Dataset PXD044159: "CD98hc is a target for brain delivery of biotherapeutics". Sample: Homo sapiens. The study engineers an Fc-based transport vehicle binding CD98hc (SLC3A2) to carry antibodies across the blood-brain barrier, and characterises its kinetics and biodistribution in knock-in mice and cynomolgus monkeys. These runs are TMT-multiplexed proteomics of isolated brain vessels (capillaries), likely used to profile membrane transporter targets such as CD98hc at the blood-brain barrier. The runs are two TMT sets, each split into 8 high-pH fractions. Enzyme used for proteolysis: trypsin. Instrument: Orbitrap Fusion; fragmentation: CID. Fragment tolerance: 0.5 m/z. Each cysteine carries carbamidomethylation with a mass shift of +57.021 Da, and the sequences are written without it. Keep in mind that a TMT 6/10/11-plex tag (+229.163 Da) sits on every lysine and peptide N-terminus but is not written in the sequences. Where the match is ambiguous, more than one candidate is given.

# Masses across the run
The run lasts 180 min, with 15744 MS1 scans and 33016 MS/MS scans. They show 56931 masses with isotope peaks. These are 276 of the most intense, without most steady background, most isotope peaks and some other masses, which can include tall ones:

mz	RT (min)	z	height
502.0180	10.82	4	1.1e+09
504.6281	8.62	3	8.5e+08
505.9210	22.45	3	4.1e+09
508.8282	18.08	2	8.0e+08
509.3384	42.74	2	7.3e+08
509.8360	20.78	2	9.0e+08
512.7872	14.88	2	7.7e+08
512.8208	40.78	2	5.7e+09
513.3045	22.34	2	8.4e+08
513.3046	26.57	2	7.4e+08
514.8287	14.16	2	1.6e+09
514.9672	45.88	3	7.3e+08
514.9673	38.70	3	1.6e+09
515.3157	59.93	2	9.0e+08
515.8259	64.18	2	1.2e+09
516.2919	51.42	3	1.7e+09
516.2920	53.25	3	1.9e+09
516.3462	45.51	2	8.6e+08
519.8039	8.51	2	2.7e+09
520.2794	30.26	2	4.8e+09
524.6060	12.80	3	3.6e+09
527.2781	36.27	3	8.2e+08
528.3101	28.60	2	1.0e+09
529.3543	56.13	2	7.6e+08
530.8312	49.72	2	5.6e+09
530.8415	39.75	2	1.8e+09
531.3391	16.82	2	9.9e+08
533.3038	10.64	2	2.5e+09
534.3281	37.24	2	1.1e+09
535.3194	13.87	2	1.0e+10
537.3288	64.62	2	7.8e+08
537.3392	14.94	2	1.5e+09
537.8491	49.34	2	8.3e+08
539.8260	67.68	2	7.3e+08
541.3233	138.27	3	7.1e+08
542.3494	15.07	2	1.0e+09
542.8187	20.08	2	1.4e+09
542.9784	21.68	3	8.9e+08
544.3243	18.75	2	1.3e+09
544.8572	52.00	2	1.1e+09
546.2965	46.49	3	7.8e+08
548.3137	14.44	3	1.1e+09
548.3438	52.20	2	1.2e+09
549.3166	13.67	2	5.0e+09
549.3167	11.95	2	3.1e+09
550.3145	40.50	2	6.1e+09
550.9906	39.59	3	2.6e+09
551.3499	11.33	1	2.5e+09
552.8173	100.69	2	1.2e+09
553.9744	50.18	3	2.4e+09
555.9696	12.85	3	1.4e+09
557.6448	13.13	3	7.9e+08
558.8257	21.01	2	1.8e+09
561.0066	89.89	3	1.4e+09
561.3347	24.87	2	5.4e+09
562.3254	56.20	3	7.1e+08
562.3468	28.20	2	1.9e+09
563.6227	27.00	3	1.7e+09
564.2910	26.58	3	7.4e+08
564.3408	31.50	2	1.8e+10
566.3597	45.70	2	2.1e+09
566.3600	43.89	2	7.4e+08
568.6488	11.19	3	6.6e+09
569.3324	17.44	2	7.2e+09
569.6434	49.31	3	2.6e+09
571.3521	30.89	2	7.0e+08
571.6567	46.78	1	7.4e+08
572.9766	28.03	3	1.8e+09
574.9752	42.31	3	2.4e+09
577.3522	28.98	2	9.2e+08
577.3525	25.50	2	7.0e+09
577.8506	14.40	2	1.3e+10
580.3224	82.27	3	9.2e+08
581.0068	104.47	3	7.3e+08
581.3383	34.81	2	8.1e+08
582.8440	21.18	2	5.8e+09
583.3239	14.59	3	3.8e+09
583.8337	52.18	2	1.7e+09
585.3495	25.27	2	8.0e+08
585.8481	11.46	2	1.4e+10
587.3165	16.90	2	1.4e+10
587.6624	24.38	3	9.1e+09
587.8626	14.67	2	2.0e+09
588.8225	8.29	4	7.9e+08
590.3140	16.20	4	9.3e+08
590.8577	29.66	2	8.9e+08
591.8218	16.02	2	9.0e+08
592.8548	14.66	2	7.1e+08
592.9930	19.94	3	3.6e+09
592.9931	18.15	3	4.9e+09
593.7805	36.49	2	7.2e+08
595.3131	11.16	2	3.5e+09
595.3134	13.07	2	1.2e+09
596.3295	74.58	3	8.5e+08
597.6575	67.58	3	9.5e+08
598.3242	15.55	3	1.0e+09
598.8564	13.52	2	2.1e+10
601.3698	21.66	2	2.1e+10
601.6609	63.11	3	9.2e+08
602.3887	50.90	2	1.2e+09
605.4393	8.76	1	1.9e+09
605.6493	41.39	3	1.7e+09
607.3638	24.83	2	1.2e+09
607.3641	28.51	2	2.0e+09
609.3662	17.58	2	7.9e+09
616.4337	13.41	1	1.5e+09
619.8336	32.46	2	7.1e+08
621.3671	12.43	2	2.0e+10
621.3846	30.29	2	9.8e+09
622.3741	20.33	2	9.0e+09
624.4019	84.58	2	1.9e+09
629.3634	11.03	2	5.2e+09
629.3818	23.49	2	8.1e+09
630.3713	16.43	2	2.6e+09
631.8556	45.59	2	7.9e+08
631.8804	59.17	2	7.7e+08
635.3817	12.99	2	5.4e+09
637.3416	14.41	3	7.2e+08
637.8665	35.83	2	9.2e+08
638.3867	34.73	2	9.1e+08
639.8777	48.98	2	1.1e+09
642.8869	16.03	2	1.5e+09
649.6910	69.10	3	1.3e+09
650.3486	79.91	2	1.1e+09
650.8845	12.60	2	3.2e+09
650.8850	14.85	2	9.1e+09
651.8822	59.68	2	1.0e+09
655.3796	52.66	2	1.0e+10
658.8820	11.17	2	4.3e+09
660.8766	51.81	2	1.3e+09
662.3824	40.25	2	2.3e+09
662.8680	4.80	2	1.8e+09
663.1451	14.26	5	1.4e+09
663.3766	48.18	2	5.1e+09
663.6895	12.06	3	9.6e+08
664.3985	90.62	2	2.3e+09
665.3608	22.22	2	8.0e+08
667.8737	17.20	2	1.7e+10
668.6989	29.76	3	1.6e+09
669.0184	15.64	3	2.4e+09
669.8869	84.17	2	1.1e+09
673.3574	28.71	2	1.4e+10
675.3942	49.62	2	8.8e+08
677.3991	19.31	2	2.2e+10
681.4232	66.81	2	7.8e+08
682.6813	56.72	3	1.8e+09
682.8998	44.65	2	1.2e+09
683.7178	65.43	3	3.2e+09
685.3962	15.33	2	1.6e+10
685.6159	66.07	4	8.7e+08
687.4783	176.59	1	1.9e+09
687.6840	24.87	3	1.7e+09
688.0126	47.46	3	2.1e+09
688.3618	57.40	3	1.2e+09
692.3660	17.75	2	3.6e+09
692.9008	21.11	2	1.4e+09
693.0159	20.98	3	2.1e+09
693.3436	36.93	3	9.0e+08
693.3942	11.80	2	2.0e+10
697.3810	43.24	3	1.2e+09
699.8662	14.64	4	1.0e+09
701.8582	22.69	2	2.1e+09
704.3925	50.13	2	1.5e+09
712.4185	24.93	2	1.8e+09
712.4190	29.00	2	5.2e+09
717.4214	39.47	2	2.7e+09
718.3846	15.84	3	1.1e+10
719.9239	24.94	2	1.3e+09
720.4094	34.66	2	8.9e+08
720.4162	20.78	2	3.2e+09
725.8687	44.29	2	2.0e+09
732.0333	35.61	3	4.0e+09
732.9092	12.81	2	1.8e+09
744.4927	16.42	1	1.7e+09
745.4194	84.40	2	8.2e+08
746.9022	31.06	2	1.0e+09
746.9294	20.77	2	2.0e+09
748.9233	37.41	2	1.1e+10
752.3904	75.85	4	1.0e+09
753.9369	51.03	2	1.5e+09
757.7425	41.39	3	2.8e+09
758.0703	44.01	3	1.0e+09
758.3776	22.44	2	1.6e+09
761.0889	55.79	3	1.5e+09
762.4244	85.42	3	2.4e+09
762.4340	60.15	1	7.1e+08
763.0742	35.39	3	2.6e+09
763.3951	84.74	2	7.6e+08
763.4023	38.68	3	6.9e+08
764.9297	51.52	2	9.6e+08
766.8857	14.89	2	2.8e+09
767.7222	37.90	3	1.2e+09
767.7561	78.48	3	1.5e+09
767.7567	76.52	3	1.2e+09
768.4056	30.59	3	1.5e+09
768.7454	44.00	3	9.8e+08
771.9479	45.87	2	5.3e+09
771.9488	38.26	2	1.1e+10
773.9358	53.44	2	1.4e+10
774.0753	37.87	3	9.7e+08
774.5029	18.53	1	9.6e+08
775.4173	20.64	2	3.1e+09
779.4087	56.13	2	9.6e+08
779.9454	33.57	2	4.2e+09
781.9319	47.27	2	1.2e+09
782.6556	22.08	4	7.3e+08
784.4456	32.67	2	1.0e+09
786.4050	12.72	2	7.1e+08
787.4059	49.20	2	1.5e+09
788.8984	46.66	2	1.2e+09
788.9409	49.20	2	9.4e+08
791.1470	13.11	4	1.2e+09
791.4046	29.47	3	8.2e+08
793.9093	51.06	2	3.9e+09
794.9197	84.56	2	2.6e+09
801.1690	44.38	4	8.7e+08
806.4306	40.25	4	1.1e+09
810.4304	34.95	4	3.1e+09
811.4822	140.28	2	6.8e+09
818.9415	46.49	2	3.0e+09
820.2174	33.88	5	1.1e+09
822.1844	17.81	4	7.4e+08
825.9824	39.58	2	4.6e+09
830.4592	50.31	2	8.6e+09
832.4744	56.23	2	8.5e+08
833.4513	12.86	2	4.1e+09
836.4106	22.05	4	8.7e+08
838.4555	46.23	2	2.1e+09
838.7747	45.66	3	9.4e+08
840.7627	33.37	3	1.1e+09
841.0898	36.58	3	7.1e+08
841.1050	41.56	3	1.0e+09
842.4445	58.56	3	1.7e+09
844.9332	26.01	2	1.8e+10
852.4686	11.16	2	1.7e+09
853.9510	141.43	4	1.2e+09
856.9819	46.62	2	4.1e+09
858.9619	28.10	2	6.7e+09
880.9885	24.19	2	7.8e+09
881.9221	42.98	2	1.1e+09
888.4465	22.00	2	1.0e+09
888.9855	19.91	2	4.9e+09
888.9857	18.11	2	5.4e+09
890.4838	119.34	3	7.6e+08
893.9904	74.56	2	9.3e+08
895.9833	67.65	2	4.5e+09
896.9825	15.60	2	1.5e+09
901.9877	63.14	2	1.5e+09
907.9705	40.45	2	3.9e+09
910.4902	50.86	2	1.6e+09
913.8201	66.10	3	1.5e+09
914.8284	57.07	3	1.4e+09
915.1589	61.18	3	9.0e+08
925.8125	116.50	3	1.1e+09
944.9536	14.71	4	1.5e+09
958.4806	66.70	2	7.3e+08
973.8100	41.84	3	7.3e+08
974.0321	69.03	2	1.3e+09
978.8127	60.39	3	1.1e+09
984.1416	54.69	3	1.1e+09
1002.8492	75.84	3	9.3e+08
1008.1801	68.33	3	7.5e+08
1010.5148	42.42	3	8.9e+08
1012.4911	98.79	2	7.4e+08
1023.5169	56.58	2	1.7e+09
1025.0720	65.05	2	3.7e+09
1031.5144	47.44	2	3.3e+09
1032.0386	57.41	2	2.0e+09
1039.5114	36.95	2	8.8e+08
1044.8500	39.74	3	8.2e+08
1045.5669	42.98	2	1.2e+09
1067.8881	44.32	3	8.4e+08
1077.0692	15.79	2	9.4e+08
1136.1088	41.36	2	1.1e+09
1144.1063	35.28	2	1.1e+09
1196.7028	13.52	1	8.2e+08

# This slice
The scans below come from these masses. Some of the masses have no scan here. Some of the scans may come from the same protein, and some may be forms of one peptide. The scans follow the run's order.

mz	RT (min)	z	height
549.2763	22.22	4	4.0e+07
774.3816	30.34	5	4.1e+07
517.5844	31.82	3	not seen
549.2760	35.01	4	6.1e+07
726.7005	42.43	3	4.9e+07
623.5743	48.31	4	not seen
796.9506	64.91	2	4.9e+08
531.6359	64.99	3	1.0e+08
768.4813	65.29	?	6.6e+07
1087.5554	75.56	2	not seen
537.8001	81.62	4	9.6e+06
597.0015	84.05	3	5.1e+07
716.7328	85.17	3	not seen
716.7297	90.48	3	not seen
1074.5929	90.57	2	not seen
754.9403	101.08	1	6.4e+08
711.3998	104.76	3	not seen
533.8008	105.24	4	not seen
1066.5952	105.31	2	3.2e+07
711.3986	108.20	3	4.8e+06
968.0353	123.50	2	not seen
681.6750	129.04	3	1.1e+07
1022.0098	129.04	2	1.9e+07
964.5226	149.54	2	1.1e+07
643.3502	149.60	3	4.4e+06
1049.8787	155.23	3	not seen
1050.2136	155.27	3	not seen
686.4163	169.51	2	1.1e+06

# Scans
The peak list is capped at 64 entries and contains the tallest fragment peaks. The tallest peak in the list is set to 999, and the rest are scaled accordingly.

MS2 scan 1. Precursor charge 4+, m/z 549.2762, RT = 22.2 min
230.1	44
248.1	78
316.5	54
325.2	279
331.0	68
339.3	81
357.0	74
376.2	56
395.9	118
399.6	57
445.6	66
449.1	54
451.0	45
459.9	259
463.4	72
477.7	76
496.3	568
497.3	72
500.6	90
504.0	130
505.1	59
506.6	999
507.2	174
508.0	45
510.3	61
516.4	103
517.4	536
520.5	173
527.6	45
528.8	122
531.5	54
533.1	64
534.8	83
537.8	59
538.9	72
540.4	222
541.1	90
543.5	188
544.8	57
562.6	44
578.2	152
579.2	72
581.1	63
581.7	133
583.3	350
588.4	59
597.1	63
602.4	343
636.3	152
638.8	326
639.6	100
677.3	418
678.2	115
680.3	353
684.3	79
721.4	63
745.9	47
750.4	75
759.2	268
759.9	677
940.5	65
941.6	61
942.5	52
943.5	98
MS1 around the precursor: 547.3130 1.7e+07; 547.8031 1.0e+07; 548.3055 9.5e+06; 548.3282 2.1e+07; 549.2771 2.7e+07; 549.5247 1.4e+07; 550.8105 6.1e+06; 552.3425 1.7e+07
Peptide matches: {"GVSGFP(ox)GADGIP(ox)GHP(ox)GQGGPR": 0.40}
Protein: Collagen alpha-2(IV) chain (COL4A2, P08572), if the peptide is right
Fragment matches:
684.3: y7
496.3: y10^2+
581.7: y12^2+
638.8: y13^2+
759.2: y16^2+
506.6: y16^3+
677.3: b5
339.3: b5^2+
395.9: b6^2+
459.9: b8^2+
517.4: b9^2+
602.4: b11^2+
678.2: b5 M+1

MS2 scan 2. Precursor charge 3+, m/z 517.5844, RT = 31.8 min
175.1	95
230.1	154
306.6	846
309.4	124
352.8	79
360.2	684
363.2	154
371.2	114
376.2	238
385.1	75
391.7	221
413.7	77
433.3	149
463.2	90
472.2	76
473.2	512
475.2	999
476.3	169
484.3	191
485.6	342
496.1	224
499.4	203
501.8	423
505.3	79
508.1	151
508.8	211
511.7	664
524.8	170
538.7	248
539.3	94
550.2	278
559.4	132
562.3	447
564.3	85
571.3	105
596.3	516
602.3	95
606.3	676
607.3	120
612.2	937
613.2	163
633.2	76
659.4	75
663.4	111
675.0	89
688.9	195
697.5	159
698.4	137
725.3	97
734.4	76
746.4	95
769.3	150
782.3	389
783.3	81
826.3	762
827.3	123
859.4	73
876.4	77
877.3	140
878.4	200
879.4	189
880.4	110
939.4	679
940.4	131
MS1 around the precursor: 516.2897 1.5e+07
Peptide matches: {"MNMYGLHDGQR": 0.99}
Protein: Tenascin-X (TNXB, P22105)
Fragment matches:
175.1: y1
360.2: y3
612.2: y5
306.6: y5^2+
725.3: y6
363.2: y6^2+
782.3: y7
391.7: y7^2+
473.2: y8^2+
606.3: b3
769.3: b4
385.1: b4^2+
826.3: b5
413.7: b5^2+
939.4: b6
688.9: b10^2+
475.2: y4 or b2
538.7: y9^2+ or b7^2+
596.3: b8^2+ or y10^2+
511.7: p-H2O^3+
607.3: b3 M+1
613.2: y5 M+1
783.3: y7 M+1
827.3: b5 M+1
940.4: b6 M+1

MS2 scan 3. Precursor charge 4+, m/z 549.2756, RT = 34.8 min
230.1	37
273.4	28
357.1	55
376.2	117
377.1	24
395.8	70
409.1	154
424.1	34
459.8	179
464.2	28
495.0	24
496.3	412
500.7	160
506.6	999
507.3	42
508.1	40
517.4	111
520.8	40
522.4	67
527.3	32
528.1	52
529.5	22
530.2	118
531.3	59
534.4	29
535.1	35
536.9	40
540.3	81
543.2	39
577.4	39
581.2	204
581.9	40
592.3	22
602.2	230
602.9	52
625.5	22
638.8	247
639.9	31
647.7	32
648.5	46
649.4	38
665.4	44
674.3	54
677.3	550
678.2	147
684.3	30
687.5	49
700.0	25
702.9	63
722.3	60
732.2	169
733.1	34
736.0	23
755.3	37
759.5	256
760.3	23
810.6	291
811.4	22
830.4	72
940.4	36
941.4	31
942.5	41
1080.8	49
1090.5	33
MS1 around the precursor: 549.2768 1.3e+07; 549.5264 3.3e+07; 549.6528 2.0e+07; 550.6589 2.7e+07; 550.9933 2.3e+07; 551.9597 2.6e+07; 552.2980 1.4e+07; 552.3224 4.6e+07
Peptide matches: {"GVSGFP(ox)GADGIP(ox)GHP(ox)GQGGPR": 0.35}
Protein: Collagen alpha-2(IV) chain (COL4A2, P08572), if the peptide is right
Fragment matches:
684.3: y7
581.2: y12^2+
638.8: y13^2+
674.3: y14^2+
702.9: y15^2+
759.5: y16^2+
506.6: y16^3+
530.2: b4
677.3: b5
459.8: b8^2+
517.4: b9^2+
1090.5: b10
602.2: b11^2+
500.7: y16-H2O^3+
496.3: y10^2+ or y5-H2O
678.2: b5 M+1

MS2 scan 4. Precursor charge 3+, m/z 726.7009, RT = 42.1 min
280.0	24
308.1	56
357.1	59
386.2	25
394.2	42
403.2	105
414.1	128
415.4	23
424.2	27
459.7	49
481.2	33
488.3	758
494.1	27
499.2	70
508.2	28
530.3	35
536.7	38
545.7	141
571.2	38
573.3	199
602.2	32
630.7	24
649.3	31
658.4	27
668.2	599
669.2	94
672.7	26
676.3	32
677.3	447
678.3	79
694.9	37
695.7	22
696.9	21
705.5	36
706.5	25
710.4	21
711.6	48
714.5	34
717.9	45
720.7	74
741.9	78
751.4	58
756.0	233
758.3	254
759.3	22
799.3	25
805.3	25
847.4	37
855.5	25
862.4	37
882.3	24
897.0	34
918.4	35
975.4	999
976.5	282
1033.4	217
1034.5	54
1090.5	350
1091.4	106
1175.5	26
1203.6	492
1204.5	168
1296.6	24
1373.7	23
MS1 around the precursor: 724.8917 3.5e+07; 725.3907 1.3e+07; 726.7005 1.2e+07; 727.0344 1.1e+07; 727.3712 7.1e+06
Peptide matches: {"GVSGFP(ox)GADGIP(ox)GHPGQGGPR": 0.90}
Protein: Collagen alpha-2(IV) chain (COL4A2, P08572)
Fragment matches:
571.2: y6
668.2: y7
805.3: y8
403.2: y8^2+
862.4: y9
975.4: y10
488.3: y10^2+
573.3: y12^2+
630.7: y13^2+
694.9: y15^2+
751.4: y16^2+
530.3: b4
677.3: b5
847.4: b7
918.4: b8
1033.4: b9
1090.5: b10
545.7: b10^2+
1203.6: b11
602.2: b11^2+
1373.7: b13
756.0: b14^2+
649.3: a5
669.2: y7 M+1
976.5: y10 M+1
1034.5: b9 M+1
1091.4: b10 M+1
1204.5: b11 M+1

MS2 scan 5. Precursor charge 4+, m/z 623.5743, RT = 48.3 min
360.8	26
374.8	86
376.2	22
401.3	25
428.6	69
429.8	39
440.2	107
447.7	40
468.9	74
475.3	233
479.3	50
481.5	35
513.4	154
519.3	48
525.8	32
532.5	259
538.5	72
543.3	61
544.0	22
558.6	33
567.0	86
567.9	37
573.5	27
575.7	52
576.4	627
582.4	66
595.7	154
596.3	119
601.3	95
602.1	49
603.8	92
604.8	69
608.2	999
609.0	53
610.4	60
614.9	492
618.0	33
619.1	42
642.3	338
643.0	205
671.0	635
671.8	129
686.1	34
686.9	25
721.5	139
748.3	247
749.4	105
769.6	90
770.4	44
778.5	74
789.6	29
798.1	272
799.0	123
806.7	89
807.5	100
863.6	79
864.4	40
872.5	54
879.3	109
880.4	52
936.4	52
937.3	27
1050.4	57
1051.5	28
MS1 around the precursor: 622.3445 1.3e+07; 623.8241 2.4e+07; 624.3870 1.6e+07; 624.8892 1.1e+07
Peptide matches: {"GEQGFMGNTGPTGAVGDRGPK": 0.99}
Protein: Collagen alpha-2(IV) chain (COL4A2, P08572)
Fragment matches:
376.2: y1
642.3: y11^2+
671.0: y12^2+
721.5: y13^2+
778.5: y14^2+
806.7: y15^2+
872.5: y16^2+
601.3: b4
748.3: b5
374.8: b5^2+
879.3: b6
440.2: b6^2+
936.4: b7
1050.4: b8
595.7: b10-H2O^2+
749.4: b5 M+1
880.4: b6 M+1
937.3: b7 M+1
1051.5: b8 M+1

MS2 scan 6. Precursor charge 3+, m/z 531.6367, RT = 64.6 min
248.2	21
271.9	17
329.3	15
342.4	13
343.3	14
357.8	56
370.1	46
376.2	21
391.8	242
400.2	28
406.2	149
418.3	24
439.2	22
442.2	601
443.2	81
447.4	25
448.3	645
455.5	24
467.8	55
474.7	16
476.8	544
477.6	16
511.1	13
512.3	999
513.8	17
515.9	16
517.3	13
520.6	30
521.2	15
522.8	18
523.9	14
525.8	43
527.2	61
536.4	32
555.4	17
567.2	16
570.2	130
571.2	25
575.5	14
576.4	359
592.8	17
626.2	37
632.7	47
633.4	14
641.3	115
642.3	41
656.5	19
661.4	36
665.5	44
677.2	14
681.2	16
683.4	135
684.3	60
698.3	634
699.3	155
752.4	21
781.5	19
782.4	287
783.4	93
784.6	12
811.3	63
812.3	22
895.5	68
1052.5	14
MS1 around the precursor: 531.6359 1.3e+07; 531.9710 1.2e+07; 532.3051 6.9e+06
Peptide matches: {"GLPGEVLGAQP(ox)GPR": 0.90}
Protein: Collagen alpha-2(IV) chain (COL4A2, P08572)
Fragment matches:
442.2: y4
570.2: y5
641.3: y6
698.3: y7
811.3: y8
406.2: y8^2+
400.2: b2
683.4: b5
782.4: b6
391.8: b6^2+
895.5: b7
448.3: b7^2+
476.8: b8^2+
512.3: b9^2+
576.4: b10^2+
661.4: b12^2+
467.8: b8-H2O^2+
443.2: y4 M+1
571.2: y5 M+1
642.3: y6 M+1
684.3: b5 M+1
699.3: y7 M+1
783.4: b6 M+1
812.3: y8 M+1

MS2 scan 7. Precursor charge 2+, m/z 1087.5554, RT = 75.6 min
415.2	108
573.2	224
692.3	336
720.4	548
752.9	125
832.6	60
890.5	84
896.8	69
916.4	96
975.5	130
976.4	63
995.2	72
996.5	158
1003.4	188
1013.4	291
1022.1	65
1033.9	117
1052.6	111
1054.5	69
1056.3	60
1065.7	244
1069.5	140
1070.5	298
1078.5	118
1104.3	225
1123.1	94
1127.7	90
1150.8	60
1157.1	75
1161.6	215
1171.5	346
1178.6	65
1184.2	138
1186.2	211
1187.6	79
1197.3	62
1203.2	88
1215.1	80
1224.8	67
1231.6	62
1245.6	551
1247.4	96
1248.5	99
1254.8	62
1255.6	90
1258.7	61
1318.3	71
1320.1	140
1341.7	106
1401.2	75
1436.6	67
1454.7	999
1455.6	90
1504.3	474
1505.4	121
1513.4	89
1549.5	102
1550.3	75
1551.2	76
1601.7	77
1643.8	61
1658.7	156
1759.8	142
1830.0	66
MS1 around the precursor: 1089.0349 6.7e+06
Peptide matches: {"GQTGFP(ox)GLTGPP(ox)GSQGELGR": 0.75}
Protein: Collagen alpha-2(IV) chain (COL4A2, P08572), if the peptide is right
Fragment matches:
916.4: y9
1013.4: y10
1070.5: y11
1171.5: y12
1341.7: y14
1454.7: y15
1601.7: y16
1658.7: y17
1759.8: y18
415.2: b2
573.2: b4
720.4: b5
890.5: b7
1003.4: b8
1161.6: b10
1258.7: b11
1643.8: b15
1830.0: b17
996.5: y10-NH3
1436.6: y15-H2O
692.3: a5
975.5: a8
1078.5: p-H2O^2+
1455.6: y15 M+1

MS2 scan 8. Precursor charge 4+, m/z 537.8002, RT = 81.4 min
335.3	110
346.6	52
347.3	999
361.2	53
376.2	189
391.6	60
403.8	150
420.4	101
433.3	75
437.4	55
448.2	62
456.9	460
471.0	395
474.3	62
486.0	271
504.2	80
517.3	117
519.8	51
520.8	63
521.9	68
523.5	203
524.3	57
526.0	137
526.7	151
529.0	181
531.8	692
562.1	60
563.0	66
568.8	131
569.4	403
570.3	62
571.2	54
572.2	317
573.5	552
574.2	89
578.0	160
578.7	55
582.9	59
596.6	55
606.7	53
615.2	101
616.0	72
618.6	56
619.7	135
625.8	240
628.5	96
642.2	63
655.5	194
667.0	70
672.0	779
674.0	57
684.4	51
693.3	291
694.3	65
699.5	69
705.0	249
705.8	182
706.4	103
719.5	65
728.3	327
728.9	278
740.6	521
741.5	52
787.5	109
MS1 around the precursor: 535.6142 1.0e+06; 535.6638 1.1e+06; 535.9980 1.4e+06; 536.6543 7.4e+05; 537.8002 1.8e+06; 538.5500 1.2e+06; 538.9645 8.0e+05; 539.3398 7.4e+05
Peptide matches: {"GDP(ox)GPP(ox)GPPPVILP(ox)GM(ox)K": 0.65}
Protein: Collagen alpha-2(IV) chain (COL4A2, P08572), if the peptide is right
Fragment matches:
376.2: y1
693.3: y4
347.3: y4^2+
403.8: y5^2+
655.5: y10^2+
740.6: y12^2+
572.2: b4
517.3: b9^2+
615.2: b11^2+
672.0: b12^2+
728.3: b13^2+
694.3: y4 M+1

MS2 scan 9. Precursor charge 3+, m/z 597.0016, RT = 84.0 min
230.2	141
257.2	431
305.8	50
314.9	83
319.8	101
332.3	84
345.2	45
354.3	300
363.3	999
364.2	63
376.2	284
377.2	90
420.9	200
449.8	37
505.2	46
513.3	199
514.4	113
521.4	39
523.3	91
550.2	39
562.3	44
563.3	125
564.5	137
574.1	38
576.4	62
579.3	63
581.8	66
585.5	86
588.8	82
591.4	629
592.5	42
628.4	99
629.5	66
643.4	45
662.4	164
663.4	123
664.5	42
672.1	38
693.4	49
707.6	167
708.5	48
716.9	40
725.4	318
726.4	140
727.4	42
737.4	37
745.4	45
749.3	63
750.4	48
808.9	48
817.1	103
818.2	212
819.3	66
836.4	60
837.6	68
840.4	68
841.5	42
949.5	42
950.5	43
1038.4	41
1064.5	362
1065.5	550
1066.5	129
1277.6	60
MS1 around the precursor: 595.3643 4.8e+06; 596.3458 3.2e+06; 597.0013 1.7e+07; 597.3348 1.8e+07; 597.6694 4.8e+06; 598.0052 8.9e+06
Peptide matches: {"SFVVSSLDPDHK": 0.99}
Protein: Tenascin-X (TNXB, P22105)
Fragment matches:
376.2: y1
513.3: y2
257.2: y2^2+
628.4: y3
314.9: y3^2+
725.4: y4
363.3: y4^2+
840.4: y5
420.9: y5^2+
564.5: y8^2+
737.4: y11^2+
563.3: b3
662.4: b4
749.3: b5
836.4: b6
949.5: b7
1064.5: b8
707.6: b11^2+
377.2: y1 M+1
726.4: y4 M+1
841.5: y5 M+1

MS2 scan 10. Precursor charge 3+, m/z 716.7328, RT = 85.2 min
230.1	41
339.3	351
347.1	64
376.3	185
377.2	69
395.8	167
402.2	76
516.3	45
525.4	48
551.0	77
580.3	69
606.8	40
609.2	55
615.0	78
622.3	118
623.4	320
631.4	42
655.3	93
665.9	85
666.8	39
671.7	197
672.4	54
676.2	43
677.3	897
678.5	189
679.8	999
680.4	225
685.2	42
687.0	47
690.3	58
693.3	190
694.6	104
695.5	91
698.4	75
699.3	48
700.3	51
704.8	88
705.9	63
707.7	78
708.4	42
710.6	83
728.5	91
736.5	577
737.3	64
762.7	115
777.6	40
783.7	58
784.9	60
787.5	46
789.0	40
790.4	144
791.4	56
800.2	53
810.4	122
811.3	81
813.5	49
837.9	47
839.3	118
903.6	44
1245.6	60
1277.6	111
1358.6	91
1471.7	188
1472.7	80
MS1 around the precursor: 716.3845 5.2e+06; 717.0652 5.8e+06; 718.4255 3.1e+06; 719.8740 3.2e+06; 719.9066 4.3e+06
Peptide matches: {"GDP(ox)GPP(ox)GPP(ox)PVILPGM(ox)K": 0.35, "GDP(ox)GPP(ox)GPPP(ox)VILPGM(ox)K": 0.10, "GDP(ox)GPP(ox)GP(ox)PPVILPGM(ox)K": 0.05, "GDP(ox)GP(ox)PGPP(ox)PVILPGM(ox)K": 0.05}
Protein: Collagen alpha-2(IV) chain (COL4A2, P08572), if the peptide is right
Fragment matches for the leading candidate:
376.3: y1
580.3: y3
677.3: y4
339.3: y4^2+
790.4: y5
395.8: y5^2+
903.6: y6
606.8: y9^2+
655.3: y10^2+
789.0: y13^2+
402.2: b2
839.3: b7
525.4: b9^2+
1245.6: b11
623.4: b11^2+
1358.6: b12
679.8: b12^2+
1471.7: b13
736.5: b13^2+
784.9: b14^2+
813.5: b15^2+
516.3: b9-H2O^2+
710.6: p-H2O^3+
678.5: y4 M+1
791.4: y5 M+1
1472.7: b13 M+1

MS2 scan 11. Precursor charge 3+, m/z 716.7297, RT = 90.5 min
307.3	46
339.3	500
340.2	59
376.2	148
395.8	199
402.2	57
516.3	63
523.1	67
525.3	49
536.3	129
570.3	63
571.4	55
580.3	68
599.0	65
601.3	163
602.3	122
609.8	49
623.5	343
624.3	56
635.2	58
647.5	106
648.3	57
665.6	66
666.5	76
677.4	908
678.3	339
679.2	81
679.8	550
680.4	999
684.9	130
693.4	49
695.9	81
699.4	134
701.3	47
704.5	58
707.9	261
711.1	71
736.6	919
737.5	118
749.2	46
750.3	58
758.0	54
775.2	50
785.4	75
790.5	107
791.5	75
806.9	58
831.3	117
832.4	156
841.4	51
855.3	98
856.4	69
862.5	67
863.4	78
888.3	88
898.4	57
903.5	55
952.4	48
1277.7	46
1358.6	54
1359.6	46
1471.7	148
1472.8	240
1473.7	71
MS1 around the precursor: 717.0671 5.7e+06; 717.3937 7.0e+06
Peptide matches: {"GDP(ox)GP(ox)P(ox)GPPPVILPGM(ox)K": 0.50, "GDP(ox)GP(ox)P(ox)GPPPVILP(ox)GMK": 0.20}
Protein: Collagen alpha-2(IV) chain (COL4A2, P08572), if the peptide is right
Fragment matches for the leading candidate:
376.2: y1
580.3: y3
677.4: y4
339.3: y4^2+
790.5: y5
395.8: y5^2+
903.5: y6
599.0: y9^2+
647.5: y10^2+
402.2: b2
855.3: b7
952.4: b8
525.3: b9^2+
623.5: b11^2+
1358.6: b12
679.8: b12^2+
1471.7: b13
736.6: b13^2+
516.3: b9-H2O^2+
678.3: y4 M+1
856.4: b7 M+1
1359.6: b12 M+1

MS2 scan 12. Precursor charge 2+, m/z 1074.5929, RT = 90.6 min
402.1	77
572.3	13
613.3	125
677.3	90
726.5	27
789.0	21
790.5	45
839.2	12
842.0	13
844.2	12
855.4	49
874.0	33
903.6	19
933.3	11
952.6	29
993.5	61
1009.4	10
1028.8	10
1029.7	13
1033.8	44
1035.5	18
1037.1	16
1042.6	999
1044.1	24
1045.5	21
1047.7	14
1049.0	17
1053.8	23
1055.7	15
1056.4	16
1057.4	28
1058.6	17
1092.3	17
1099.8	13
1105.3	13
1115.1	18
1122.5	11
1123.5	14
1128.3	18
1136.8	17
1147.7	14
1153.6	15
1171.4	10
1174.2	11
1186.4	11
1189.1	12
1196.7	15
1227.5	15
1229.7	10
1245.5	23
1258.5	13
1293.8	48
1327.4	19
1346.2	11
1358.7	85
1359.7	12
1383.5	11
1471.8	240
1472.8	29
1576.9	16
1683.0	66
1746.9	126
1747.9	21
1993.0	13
Peptide matches: {"GDP(ox)GP(ox)P(ox)GPPPVILP(ox)GMK": 0.60, "GDP(ox)GP(ox)P(ox)GPPPVILPGM(ox)K": 0.10}
Protein: Collagen alpha-2(IV) chain (COL4A2, P08572), if the peptide is right
Fragment matches for the leading candidate:
677.3: y4
790.5: y5
903.6: y6
1293.8: y10
789.0: y13^2+
1746.9: y15
874.0: y15^2+
402.1: b2
855.4: b7
952.6: b8
1245.5: b11
1358.7: b12
1471.8: b13
1359.7: b12 M+1
1472.8: b13 M+1
1747.9: y15 M+1

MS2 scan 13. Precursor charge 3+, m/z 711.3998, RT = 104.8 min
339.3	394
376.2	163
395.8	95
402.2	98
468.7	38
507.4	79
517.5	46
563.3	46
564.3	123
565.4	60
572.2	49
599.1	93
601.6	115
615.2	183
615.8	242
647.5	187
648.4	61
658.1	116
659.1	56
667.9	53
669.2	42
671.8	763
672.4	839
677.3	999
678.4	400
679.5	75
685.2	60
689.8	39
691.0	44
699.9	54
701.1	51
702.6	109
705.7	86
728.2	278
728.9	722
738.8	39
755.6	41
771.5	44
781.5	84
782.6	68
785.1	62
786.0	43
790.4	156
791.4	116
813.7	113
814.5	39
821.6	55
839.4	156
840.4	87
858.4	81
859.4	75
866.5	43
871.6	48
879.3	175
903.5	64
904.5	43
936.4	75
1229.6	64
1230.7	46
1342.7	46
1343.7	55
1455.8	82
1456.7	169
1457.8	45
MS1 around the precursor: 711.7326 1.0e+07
Peptide matches: {"GDP(ox)GPP(ox)GPPPVILP(ox)GMK": 0.65, "GDP(ox)GP(ox)PGPPPVILP(ox)GMK": 0.05}
Protein: Collagen alpha-2(IV) chain (COL4A2, P08572), if the peptide is right
Fragment matches for the leading candidate:
376.2: y1
507.4: y2
564.3: y3
677.3: y4
339.3: y4^2+
790.4: y5
395.8: y5^2+
903.5: y6
599.1: y9^2+
647.5: y10^2+
402.2: b2
572.2: b4
839.4: b7
936.4: b8
468.7: b8^2+
1229.6: b11
615.8: b11^2+
1342.7: b12
671.8: b12^2+
1455.8: b13
728.9: b13^2+
813.7: b15^2+
879.3: b16^2+
705.7: p-H2O^3+
565.4: y3 M+1
678.4: y4 M+1
840.4: b7 M+1
904.5: y6 M+1
1230.7: b11 M+1

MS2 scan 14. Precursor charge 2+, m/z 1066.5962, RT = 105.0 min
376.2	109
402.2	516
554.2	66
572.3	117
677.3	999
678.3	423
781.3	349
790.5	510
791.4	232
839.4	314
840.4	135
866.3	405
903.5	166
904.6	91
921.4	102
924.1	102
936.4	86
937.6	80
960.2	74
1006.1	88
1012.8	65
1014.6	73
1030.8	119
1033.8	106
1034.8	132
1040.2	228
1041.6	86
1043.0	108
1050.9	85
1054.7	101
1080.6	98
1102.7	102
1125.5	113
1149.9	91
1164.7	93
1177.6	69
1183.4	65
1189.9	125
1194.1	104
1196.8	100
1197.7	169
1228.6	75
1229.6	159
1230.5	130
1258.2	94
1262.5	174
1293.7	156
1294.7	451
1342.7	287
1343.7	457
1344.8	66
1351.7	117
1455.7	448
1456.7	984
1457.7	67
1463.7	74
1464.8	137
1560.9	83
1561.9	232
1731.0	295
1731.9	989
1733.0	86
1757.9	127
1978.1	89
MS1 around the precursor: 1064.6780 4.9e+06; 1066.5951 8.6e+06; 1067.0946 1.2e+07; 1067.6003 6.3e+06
Peptide matches: {"GDP(ox)GPP(ox)GPPPVILP(ox)GMK": 0.60, "GDP(ox)GPP(ox)GPPPVILPGM(ox)K": 0.10}
Protein: Collagen alpha-2(IV) chain (COL4A2, P08572), if the peptide is right
Fragment matches for the leading candidate:
376.2: y1
677.3: y4
790.5: y5
903.5: y6
1196.8: y9
1293.7: y10
1463.7: y12
1560.9: y13
781.3: y13^2+
1731.0: y15
866.3: y15^2+
402.2: b2
572.3: b4
839.4: b7
936.4: b8
1229.6: b11
1342.7: b12
1455.7: b13
554.2: b4-H2O
678.3: y4 M+1
791.4: y5 M+1
840.4: b7 M+1
904.6: y6 M+1
1230.5: b11 M+1

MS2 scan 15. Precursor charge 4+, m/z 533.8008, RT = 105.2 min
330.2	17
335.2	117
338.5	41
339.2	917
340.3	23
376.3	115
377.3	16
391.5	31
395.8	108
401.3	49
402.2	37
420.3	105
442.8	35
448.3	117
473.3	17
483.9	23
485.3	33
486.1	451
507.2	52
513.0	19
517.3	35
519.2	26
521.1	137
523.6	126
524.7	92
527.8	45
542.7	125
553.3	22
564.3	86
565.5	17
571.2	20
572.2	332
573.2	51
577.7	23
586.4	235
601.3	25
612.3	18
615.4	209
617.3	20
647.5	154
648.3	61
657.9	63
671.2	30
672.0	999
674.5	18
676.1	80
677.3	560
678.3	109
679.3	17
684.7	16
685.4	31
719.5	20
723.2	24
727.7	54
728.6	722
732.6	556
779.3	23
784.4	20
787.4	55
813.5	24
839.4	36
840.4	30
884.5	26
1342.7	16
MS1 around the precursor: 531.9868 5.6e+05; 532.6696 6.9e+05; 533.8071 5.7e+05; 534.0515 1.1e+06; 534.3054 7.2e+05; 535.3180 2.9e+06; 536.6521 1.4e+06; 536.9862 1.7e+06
Peptide matches: {"GDP(ox)GPP(ox)GPPPVILP(ox)GMK": 0.70}
Protein: Collagen alpha-2(IV) chain (COL4A2, P08572), if the peptide is right
Fragment matches:
376.3: y1
507.2: y2
564.3: y3
677.3: y4
339.2: y4^2+
395.8: y5^2+
647.5: y10^2+
676.1: y11^2+
732.6: y12^2+
572.2: b4
335.2: b5^2+
839.4: b7
420.3: b7^2+
517.3: b9^2+
615.4: b11^2+
1342.7: b12
672.0: b12^2+
728.6: b13^2+
813.5: b15^2+
377.3: y1 M+1
573.2: b4 M+1
678.3: y4 M+1

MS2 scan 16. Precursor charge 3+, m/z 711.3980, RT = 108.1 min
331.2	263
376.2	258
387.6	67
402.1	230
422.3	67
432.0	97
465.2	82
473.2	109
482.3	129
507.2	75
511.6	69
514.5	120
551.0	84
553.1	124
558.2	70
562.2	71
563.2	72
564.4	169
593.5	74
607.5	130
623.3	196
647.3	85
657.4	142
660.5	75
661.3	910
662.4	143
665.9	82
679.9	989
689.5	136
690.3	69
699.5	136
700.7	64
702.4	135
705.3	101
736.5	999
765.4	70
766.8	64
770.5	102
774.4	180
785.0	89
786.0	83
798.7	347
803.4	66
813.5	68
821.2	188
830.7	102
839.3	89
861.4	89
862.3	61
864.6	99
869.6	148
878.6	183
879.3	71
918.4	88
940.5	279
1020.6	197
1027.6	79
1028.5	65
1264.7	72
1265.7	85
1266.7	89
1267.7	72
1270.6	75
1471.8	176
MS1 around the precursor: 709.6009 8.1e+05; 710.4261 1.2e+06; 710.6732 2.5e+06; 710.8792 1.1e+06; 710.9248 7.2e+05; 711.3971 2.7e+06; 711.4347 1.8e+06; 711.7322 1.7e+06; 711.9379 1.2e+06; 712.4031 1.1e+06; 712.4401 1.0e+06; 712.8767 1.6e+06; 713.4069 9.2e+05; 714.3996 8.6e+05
Peptide matches: {"GDP(ox)GPP(ox)GPP(ox)PVILPGMK": 0.10, "GDP(ox)GPP(ox)GPPP(ox)VILPGMK": 0.10, "GDP(ox)GPP(ox)GP(ox)PPVILPGMK": 0.10}
Protein: Collagen alpha-2(IV) chain (COL4A2, P08572), if the peptide is right
Fragment matches for the leading candidate:
376.2: y1
507.2: y2
564.4: y3
661.3: y4
331.2: y4^2+
774.4: y5
647.3: y10^2+
402.1: b2
839.3: b7
623.3: b11^2+
679.9: b12^2+
1471.8: b13
736.5: b13^2+
785.0: b14^2+
813.5: b15^2+
869.6: y6-H2O
765.4: b6-NH3
918.4: b8-H2O
662.4: y4 M+1

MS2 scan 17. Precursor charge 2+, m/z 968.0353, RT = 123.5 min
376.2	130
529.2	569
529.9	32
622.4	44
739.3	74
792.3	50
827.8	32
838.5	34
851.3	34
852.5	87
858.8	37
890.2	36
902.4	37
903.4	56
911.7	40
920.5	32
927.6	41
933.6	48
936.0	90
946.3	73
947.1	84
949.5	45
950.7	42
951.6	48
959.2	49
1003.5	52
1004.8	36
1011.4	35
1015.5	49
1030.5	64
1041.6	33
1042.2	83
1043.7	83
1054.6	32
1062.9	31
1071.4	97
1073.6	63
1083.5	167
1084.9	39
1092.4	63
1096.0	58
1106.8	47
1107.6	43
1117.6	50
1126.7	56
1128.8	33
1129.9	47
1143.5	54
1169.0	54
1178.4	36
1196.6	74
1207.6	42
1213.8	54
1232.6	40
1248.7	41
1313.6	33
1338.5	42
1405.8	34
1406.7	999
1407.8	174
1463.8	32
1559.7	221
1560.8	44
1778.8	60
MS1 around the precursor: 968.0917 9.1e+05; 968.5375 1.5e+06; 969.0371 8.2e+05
Peptide matches: {"PSDPIIYQGIMDK": 0.99}
Protein: Tenascin-X (TNXB, P22105)
Fragment matches:
376.2: y1
622.4: y3
792.3: y5
920.5: y6
1083.5: y7
1196.6: y8
1406.7: y10
529.2: b3
739.3: b5
852.5: b6
1015.5: b7
1143.5: b8
1313.6: b10
1559.7: b12
902.4: y6-H2O
903.4: y6-NH3
1407.8: y10 M+1
1560.8: b12 M+1

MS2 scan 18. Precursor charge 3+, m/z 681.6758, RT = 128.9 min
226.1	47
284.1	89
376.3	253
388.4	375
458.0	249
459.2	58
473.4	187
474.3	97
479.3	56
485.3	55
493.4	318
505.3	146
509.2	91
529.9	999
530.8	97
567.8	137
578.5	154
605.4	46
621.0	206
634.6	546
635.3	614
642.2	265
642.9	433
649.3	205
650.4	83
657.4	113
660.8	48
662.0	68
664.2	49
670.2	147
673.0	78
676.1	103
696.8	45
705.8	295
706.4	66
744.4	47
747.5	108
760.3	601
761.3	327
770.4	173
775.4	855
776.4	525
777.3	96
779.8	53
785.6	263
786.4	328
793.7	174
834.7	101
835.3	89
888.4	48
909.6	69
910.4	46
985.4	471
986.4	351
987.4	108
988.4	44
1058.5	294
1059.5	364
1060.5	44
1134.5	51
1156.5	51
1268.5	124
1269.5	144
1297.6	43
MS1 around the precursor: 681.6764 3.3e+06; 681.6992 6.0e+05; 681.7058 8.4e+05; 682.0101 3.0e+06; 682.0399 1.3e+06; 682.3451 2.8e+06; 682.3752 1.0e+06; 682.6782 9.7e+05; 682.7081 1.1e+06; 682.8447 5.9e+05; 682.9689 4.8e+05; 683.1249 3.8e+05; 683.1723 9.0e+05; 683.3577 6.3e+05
Peptide matches: {"GDDGWPGAP(ox)GLP(ox)GFP(ox)GLR": 0.40}
Protein: Collagen alpha-2(IV) chain (COL4A2, P08572), if the peptide is right
Fragment matches:
605.4: y5
775.4: y7
388.4: y7^2+
888.4: y8
473.4: y9^2+
1058.5: y10
529.9: y10^2+
642.2: y13^2+
760.3: b5
985.4: b8
493.4: b8^2+
578.5: b10^2+
1268.5: b11
634.6: b11^2+
793.7: b14^2+
761.3: b5 M+1
776.4: y7 M+1
986.4: b8 M+1

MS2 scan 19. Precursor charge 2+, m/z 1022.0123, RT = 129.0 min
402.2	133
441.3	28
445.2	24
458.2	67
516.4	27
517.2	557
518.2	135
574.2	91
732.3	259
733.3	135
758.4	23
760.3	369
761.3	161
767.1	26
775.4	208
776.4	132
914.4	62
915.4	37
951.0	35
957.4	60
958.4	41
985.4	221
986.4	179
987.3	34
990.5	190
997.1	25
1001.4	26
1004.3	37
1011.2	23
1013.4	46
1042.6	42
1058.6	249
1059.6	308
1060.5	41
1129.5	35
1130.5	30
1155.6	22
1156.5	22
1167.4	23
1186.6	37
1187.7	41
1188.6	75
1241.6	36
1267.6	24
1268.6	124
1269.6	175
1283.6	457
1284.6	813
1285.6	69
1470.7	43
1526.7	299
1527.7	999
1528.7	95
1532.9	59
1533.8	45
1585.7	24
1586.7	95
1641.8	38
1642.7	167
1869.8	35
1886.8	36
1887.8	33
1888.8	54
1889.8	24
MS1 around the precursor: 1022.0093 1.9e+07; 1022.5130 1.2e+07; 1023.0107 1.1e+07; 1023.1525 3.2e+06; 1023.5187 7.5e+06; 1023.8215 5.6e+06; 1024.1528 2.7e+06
Peptide matches: {"GDDGWPGAP(ox)GLP(ox)GFP(ox)GLR": 0.70}
Protein: Collagen alpha-2(IV) chain (COL4A2, P08572), if the peptide is right
Fragment matches:
458.2: y4
775.4: y7
1058.6: y10
1129.5: y11
1186.6: y12
1283.6: y13
1526.7: y15
1641.8: y16
402.2: b2
517.2: b3
574.2: b4
760.3: b5
914.4: b7
985.4: b8
1155.6: b10
1268.6: b11
1585.7: b14
441.3: y4-NH3
758.4: y7-NH3
732.3: a5
957.4: a8
518.2: b3 M+1
761.3: b5 M+1
776.4: y7 M+1
915.4: b7 M+1
1130.5: y11 M+1

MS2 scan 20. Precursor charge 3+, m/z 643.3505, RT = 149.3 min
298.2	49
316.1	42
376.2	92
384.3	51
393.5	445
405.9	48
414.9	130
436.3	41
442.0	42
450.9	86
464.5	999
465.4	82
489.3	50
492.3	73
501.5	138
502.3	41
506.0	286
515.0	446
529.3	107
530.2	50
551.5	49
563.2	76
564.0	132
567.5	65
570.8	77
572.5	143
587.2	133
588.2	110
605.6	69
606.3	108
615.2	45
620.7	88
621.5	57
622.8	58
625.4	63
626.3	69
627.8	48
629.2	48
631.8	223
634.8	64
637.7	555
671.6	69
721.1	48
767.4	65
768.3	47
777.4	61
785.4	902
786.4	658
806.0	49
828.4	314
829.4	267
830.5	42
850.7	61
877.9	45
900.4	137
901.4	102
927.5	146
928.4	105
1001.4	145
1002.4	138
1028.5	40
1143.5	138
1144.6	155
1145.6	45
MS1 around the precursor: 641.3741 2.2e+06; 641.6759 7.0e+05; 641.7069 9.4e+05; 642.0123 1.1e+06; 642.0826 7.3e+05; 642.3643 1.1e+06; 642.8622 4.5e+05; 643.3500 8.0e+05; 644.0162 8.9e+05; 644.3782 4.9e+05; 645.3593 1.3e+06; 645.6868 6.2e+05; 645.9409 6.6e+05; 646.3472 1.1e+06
Peptide matches: {"LGELWVTDPTPDSLR": 0.90}
Protein: Tenascin-X (TNXB, P22105)
Fragment matches:
587.2: y5
785.4: y7
393.5: y7^2+
900.4: y8
450.9: y8^2+
1001.4: y9
501.5: y9^2+
529.3: b3
828.4: b5
414.9: b5^2+
927.5: b6
464.5: b6^2+
1028.5: b7
515.0: b7^2+
1143.5: b8
572.5: b8^2+
620.7: b9^2+
777.4: b12^2+
506.0: b7-H2O^2+
637.7: p-H2O^3+
530.2: b3 M+1
928.4: b6 M+1

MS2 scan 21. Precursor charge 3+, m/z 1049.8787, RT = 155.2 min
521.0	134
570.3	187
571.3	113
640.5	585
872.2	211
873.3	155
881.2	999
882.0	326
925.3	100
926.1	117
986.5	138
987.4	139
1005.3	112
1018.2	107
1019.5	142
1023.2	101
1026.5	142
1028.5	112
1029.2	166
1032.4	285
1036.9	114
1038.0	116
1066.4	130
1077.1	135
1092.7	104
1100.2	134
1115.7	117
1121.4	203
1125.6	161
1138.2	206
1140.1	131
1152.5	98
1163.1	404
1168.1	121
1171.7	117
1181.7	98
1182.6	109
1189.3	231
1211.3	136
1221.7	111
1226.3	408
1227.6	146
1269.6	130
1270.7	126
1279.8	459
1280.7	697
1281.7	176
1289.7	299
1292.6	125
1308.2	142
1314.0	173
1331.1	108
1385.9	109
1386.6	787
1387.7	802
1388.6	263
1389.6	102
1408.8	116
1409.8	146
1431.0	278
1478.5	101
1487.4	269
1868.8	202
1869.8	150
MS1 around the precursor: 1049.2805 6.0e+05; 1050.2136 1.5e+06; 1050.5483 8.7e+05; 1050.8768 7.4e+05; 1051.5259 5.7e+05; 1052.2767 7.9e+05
Peptide matches: {"IN(deam)LPPSTGCGCPPGTEPPVLASEVQALR": 0.65}
Protein: Tenascin-X (TNXB, P22105), if the peptide is right
Fragment matches:
986.5: y9
1182.6: y11
1279.8: y12
640.5: y12^2+
1408.8: y13
881.2: y17^2+
1227.6: b10
1387.7: b11
1868.8: b16
1032.4: b18^2+
1138.2: b20^2+
1331.1: b24^2+
1431.0: b26^2+
1487.4: b27^2+
872.2: y17-H2O^2+
1152.5: b9-H2O
926.1: b16-H2O^2+
1023.2: b18-H2O^2+
1478.5: b27-H2O^2+
1388.6: b11 M+1
1869.8: b16 M+1

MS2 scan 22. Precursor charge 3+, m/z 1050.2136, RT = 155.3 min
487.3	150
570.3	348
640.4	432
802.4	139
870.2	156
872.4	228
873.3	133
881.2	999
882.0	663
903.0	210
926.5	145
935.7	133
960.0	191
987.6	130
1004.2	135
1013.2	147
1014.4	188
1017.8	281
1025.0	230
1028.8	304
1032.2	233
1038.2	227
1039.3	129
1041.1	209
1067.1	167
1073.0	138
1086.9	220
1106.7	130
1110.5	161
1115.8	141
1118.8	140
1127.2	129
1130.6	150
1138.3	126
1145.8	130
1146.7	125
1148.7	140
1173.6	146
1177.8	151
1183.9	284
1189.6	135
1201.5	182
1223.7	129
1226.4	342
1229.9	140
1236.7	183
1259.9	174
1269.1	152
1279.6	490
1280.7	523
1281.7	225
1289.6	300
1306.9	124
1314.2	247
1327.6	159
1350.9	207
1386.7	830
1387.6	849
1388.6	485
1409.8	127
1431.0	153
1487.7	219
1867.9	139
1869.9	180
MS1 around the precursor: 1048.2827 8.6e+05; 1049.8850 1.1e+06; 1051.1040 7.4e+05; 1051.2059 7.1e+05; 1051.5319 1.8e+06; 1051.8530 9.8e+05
Peptide matches: {"INLPPSTGCGCPPGTEPPVLASEVQALR isolated at M+2": 0.85}
Protein: Tenascin-X (TNXB, P22105)
Fragment matches:
487.3: y4
802.4: y7
1279.6: y12
640.4: y12^2+
881.2: y17^2+
1148.7: y22^2+
1289.6: y25^2+
570.3: b3
1226.4: b10
1386.7: b11
870.2: b15^2+
1867.9: b16
1387.6: b11 M+1

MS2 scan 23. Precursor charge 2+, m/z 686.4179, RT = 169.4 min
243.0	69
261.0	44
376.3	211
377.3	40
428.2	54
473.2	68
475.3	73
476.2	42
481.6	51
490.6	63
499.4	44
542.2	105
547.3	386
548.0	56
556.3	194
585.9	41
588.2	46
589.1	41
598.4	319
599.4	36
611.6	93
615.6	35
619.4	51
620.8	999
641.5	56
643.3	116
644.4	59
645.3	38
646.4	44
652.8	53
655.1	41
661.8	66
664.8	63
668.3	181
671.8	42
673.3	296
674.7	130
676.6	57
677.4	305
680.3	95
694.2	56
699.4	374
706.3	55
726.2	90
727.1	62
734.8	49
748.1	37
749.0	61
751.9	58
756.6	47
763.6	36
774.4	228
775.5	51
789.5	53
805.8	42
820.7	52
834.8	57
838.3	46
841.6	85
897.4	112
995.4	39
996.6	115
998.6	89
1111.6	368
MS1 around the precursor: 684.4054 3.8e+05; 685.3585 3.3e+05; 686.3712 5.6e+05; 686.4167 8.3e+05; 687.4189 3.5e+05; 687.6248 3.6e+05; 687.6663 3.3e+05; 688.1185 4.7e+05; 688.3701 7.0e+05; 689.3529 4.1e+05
Peptide matches: {"VVAVTPTTLEL": 0.99}
Protein: Tenascin-X (TNXB, P22105)
Fragment matches:
261.0: y2
475.3: y4
673.3: y6
774.4: y7
428.2: b2
499.4: b3
598.4: b4
699.4: b5
897.4: b7
998.6: b8
1111.6: b9
243.0: y2-H2O
677.4: p-H2O^2+
599.4: b4 M+1
775.5: y7 M+1

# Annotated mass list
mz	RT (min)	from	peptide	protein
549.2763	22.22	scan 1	GVSGFP(ox)GADGIP(ox)GHP(ox)GQGGPR (only a guess)	COL4A2, if the peptide is right
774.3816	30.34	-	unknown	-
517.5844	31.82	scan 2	MNMYGLHDGQR	TNXB
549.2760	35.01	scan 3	GVSGFP(ox)GADGIP(ox)GHP(ox)GQGGPR (only a guess)	COL4A2, if the peptide is right
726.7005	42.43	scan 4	GVSGFP(ox)GADGIP(ox)GHPGQGGPR	COL4A2
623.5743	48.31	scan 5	GEQGFMGNTGPTGAVGDRGPK	COL4A2
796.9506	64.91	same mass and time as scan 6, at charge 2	GLPGEVLGAQP(ox)GPR	COL4A2
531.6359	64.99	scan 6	GLPGEVLGAQP(ox)GPR	COL4A2
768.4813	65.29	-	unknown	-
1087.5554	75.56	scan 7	GQTGFP(ox)GLTGPP(ox)GSQGELGR (uncertain)	COL4A2, if the peptide is right
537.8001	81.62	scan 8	GDP(ox)GPP(ox)GPPPVILP(ox)GM(ox)K (uncertain)	COL4A2, if the peptide is right
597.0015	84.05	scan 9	SFVVSSLDPDHK	TNXB
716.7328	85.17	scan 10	GDP(ox)GPP(ox)GPP(ox)PVILPGM(ox)K (only a guess)	COL4A2, if the peptide is right
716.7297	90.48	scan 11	GDP(ox)GP(ox)P(ox)GPPPVILPGM(ox)K (uncertain)	COL4A2, if the peptide is right
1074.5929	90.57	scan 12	GDP(ox)GP(ox)P(ox)GPPPVILP(ox)GMK (uncertain)	COL4A2, if the peptide is right
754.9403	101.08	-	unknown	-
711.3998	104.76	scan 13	GDP(ox)GPP(ox)GPPPVILP(ox)GMK (uncertain)	COL4A2, if the peptide is right
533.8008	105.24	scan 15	GDP(ox)GPP(ox)GPPPVILP(ox)GMK (uncertain)	COL4A2, if the peptide is right
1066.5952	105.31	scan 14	GDP(ox)GPP(ox)GPPPVILP(ox)GMK (uncertain)	COL4A2, if the peptide is right
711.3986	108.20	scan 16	GDP(ox)GPP(ox)GPP(ox)PVILPGMK (only a guess)	COL4A2, if the peptide is right
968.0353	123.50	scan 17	PSDPIIYQGIMDK	TNXB
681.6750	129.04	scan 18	GDDGWPGAP(ox)GLP(ox)GFP(ox)GLR (only a guess)	COL4A2, if the peptide is right
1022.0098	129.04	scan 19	GDDGWPGAP(ox)GLP(ox)GFP(ox)GLR (uncertain)	COL4A2, if the peptide is right
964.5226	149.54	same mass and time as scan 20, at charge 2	LGELWVTDPTPDSLR	TNXB
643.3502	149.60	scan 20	LGELWVTDPTPDSLR	TNXB
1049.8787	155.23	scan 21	IN(deam)LPPSTGCGCPPGTEPPVLASEVQALR (uncertain)	TNXB, if the peptide is right
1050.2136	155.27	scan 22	INLPPSTGCGCPPGTEPPVLASEVQALR isolated at M+2	TNXB
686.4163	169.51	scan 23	VVAVTPTTLEL	TNXB

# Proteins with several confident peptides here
- Scans 2, 9, 17, 20, 22 and 23: 6 peptides of Tenascin-X (TNXB, P22105). These scans cover residues 77-104, 848-858, 1039-1051, 1211-1222, 1540-1550 and 1677-1691 of its 4244 residues. Scan 21 may belong here too.
- Scans 4, 5 and 6: 3 peptides of Collagen alpha-2(IV) chain (COL4A2, P08572). These scans cover residues 109-129, 771-784 and 1350-1370 of its 1712 residues. Scans 1, 3, 7, 8, 10, 11, 12, 13, 14, 15, 16, 18 and 19 may belong here too.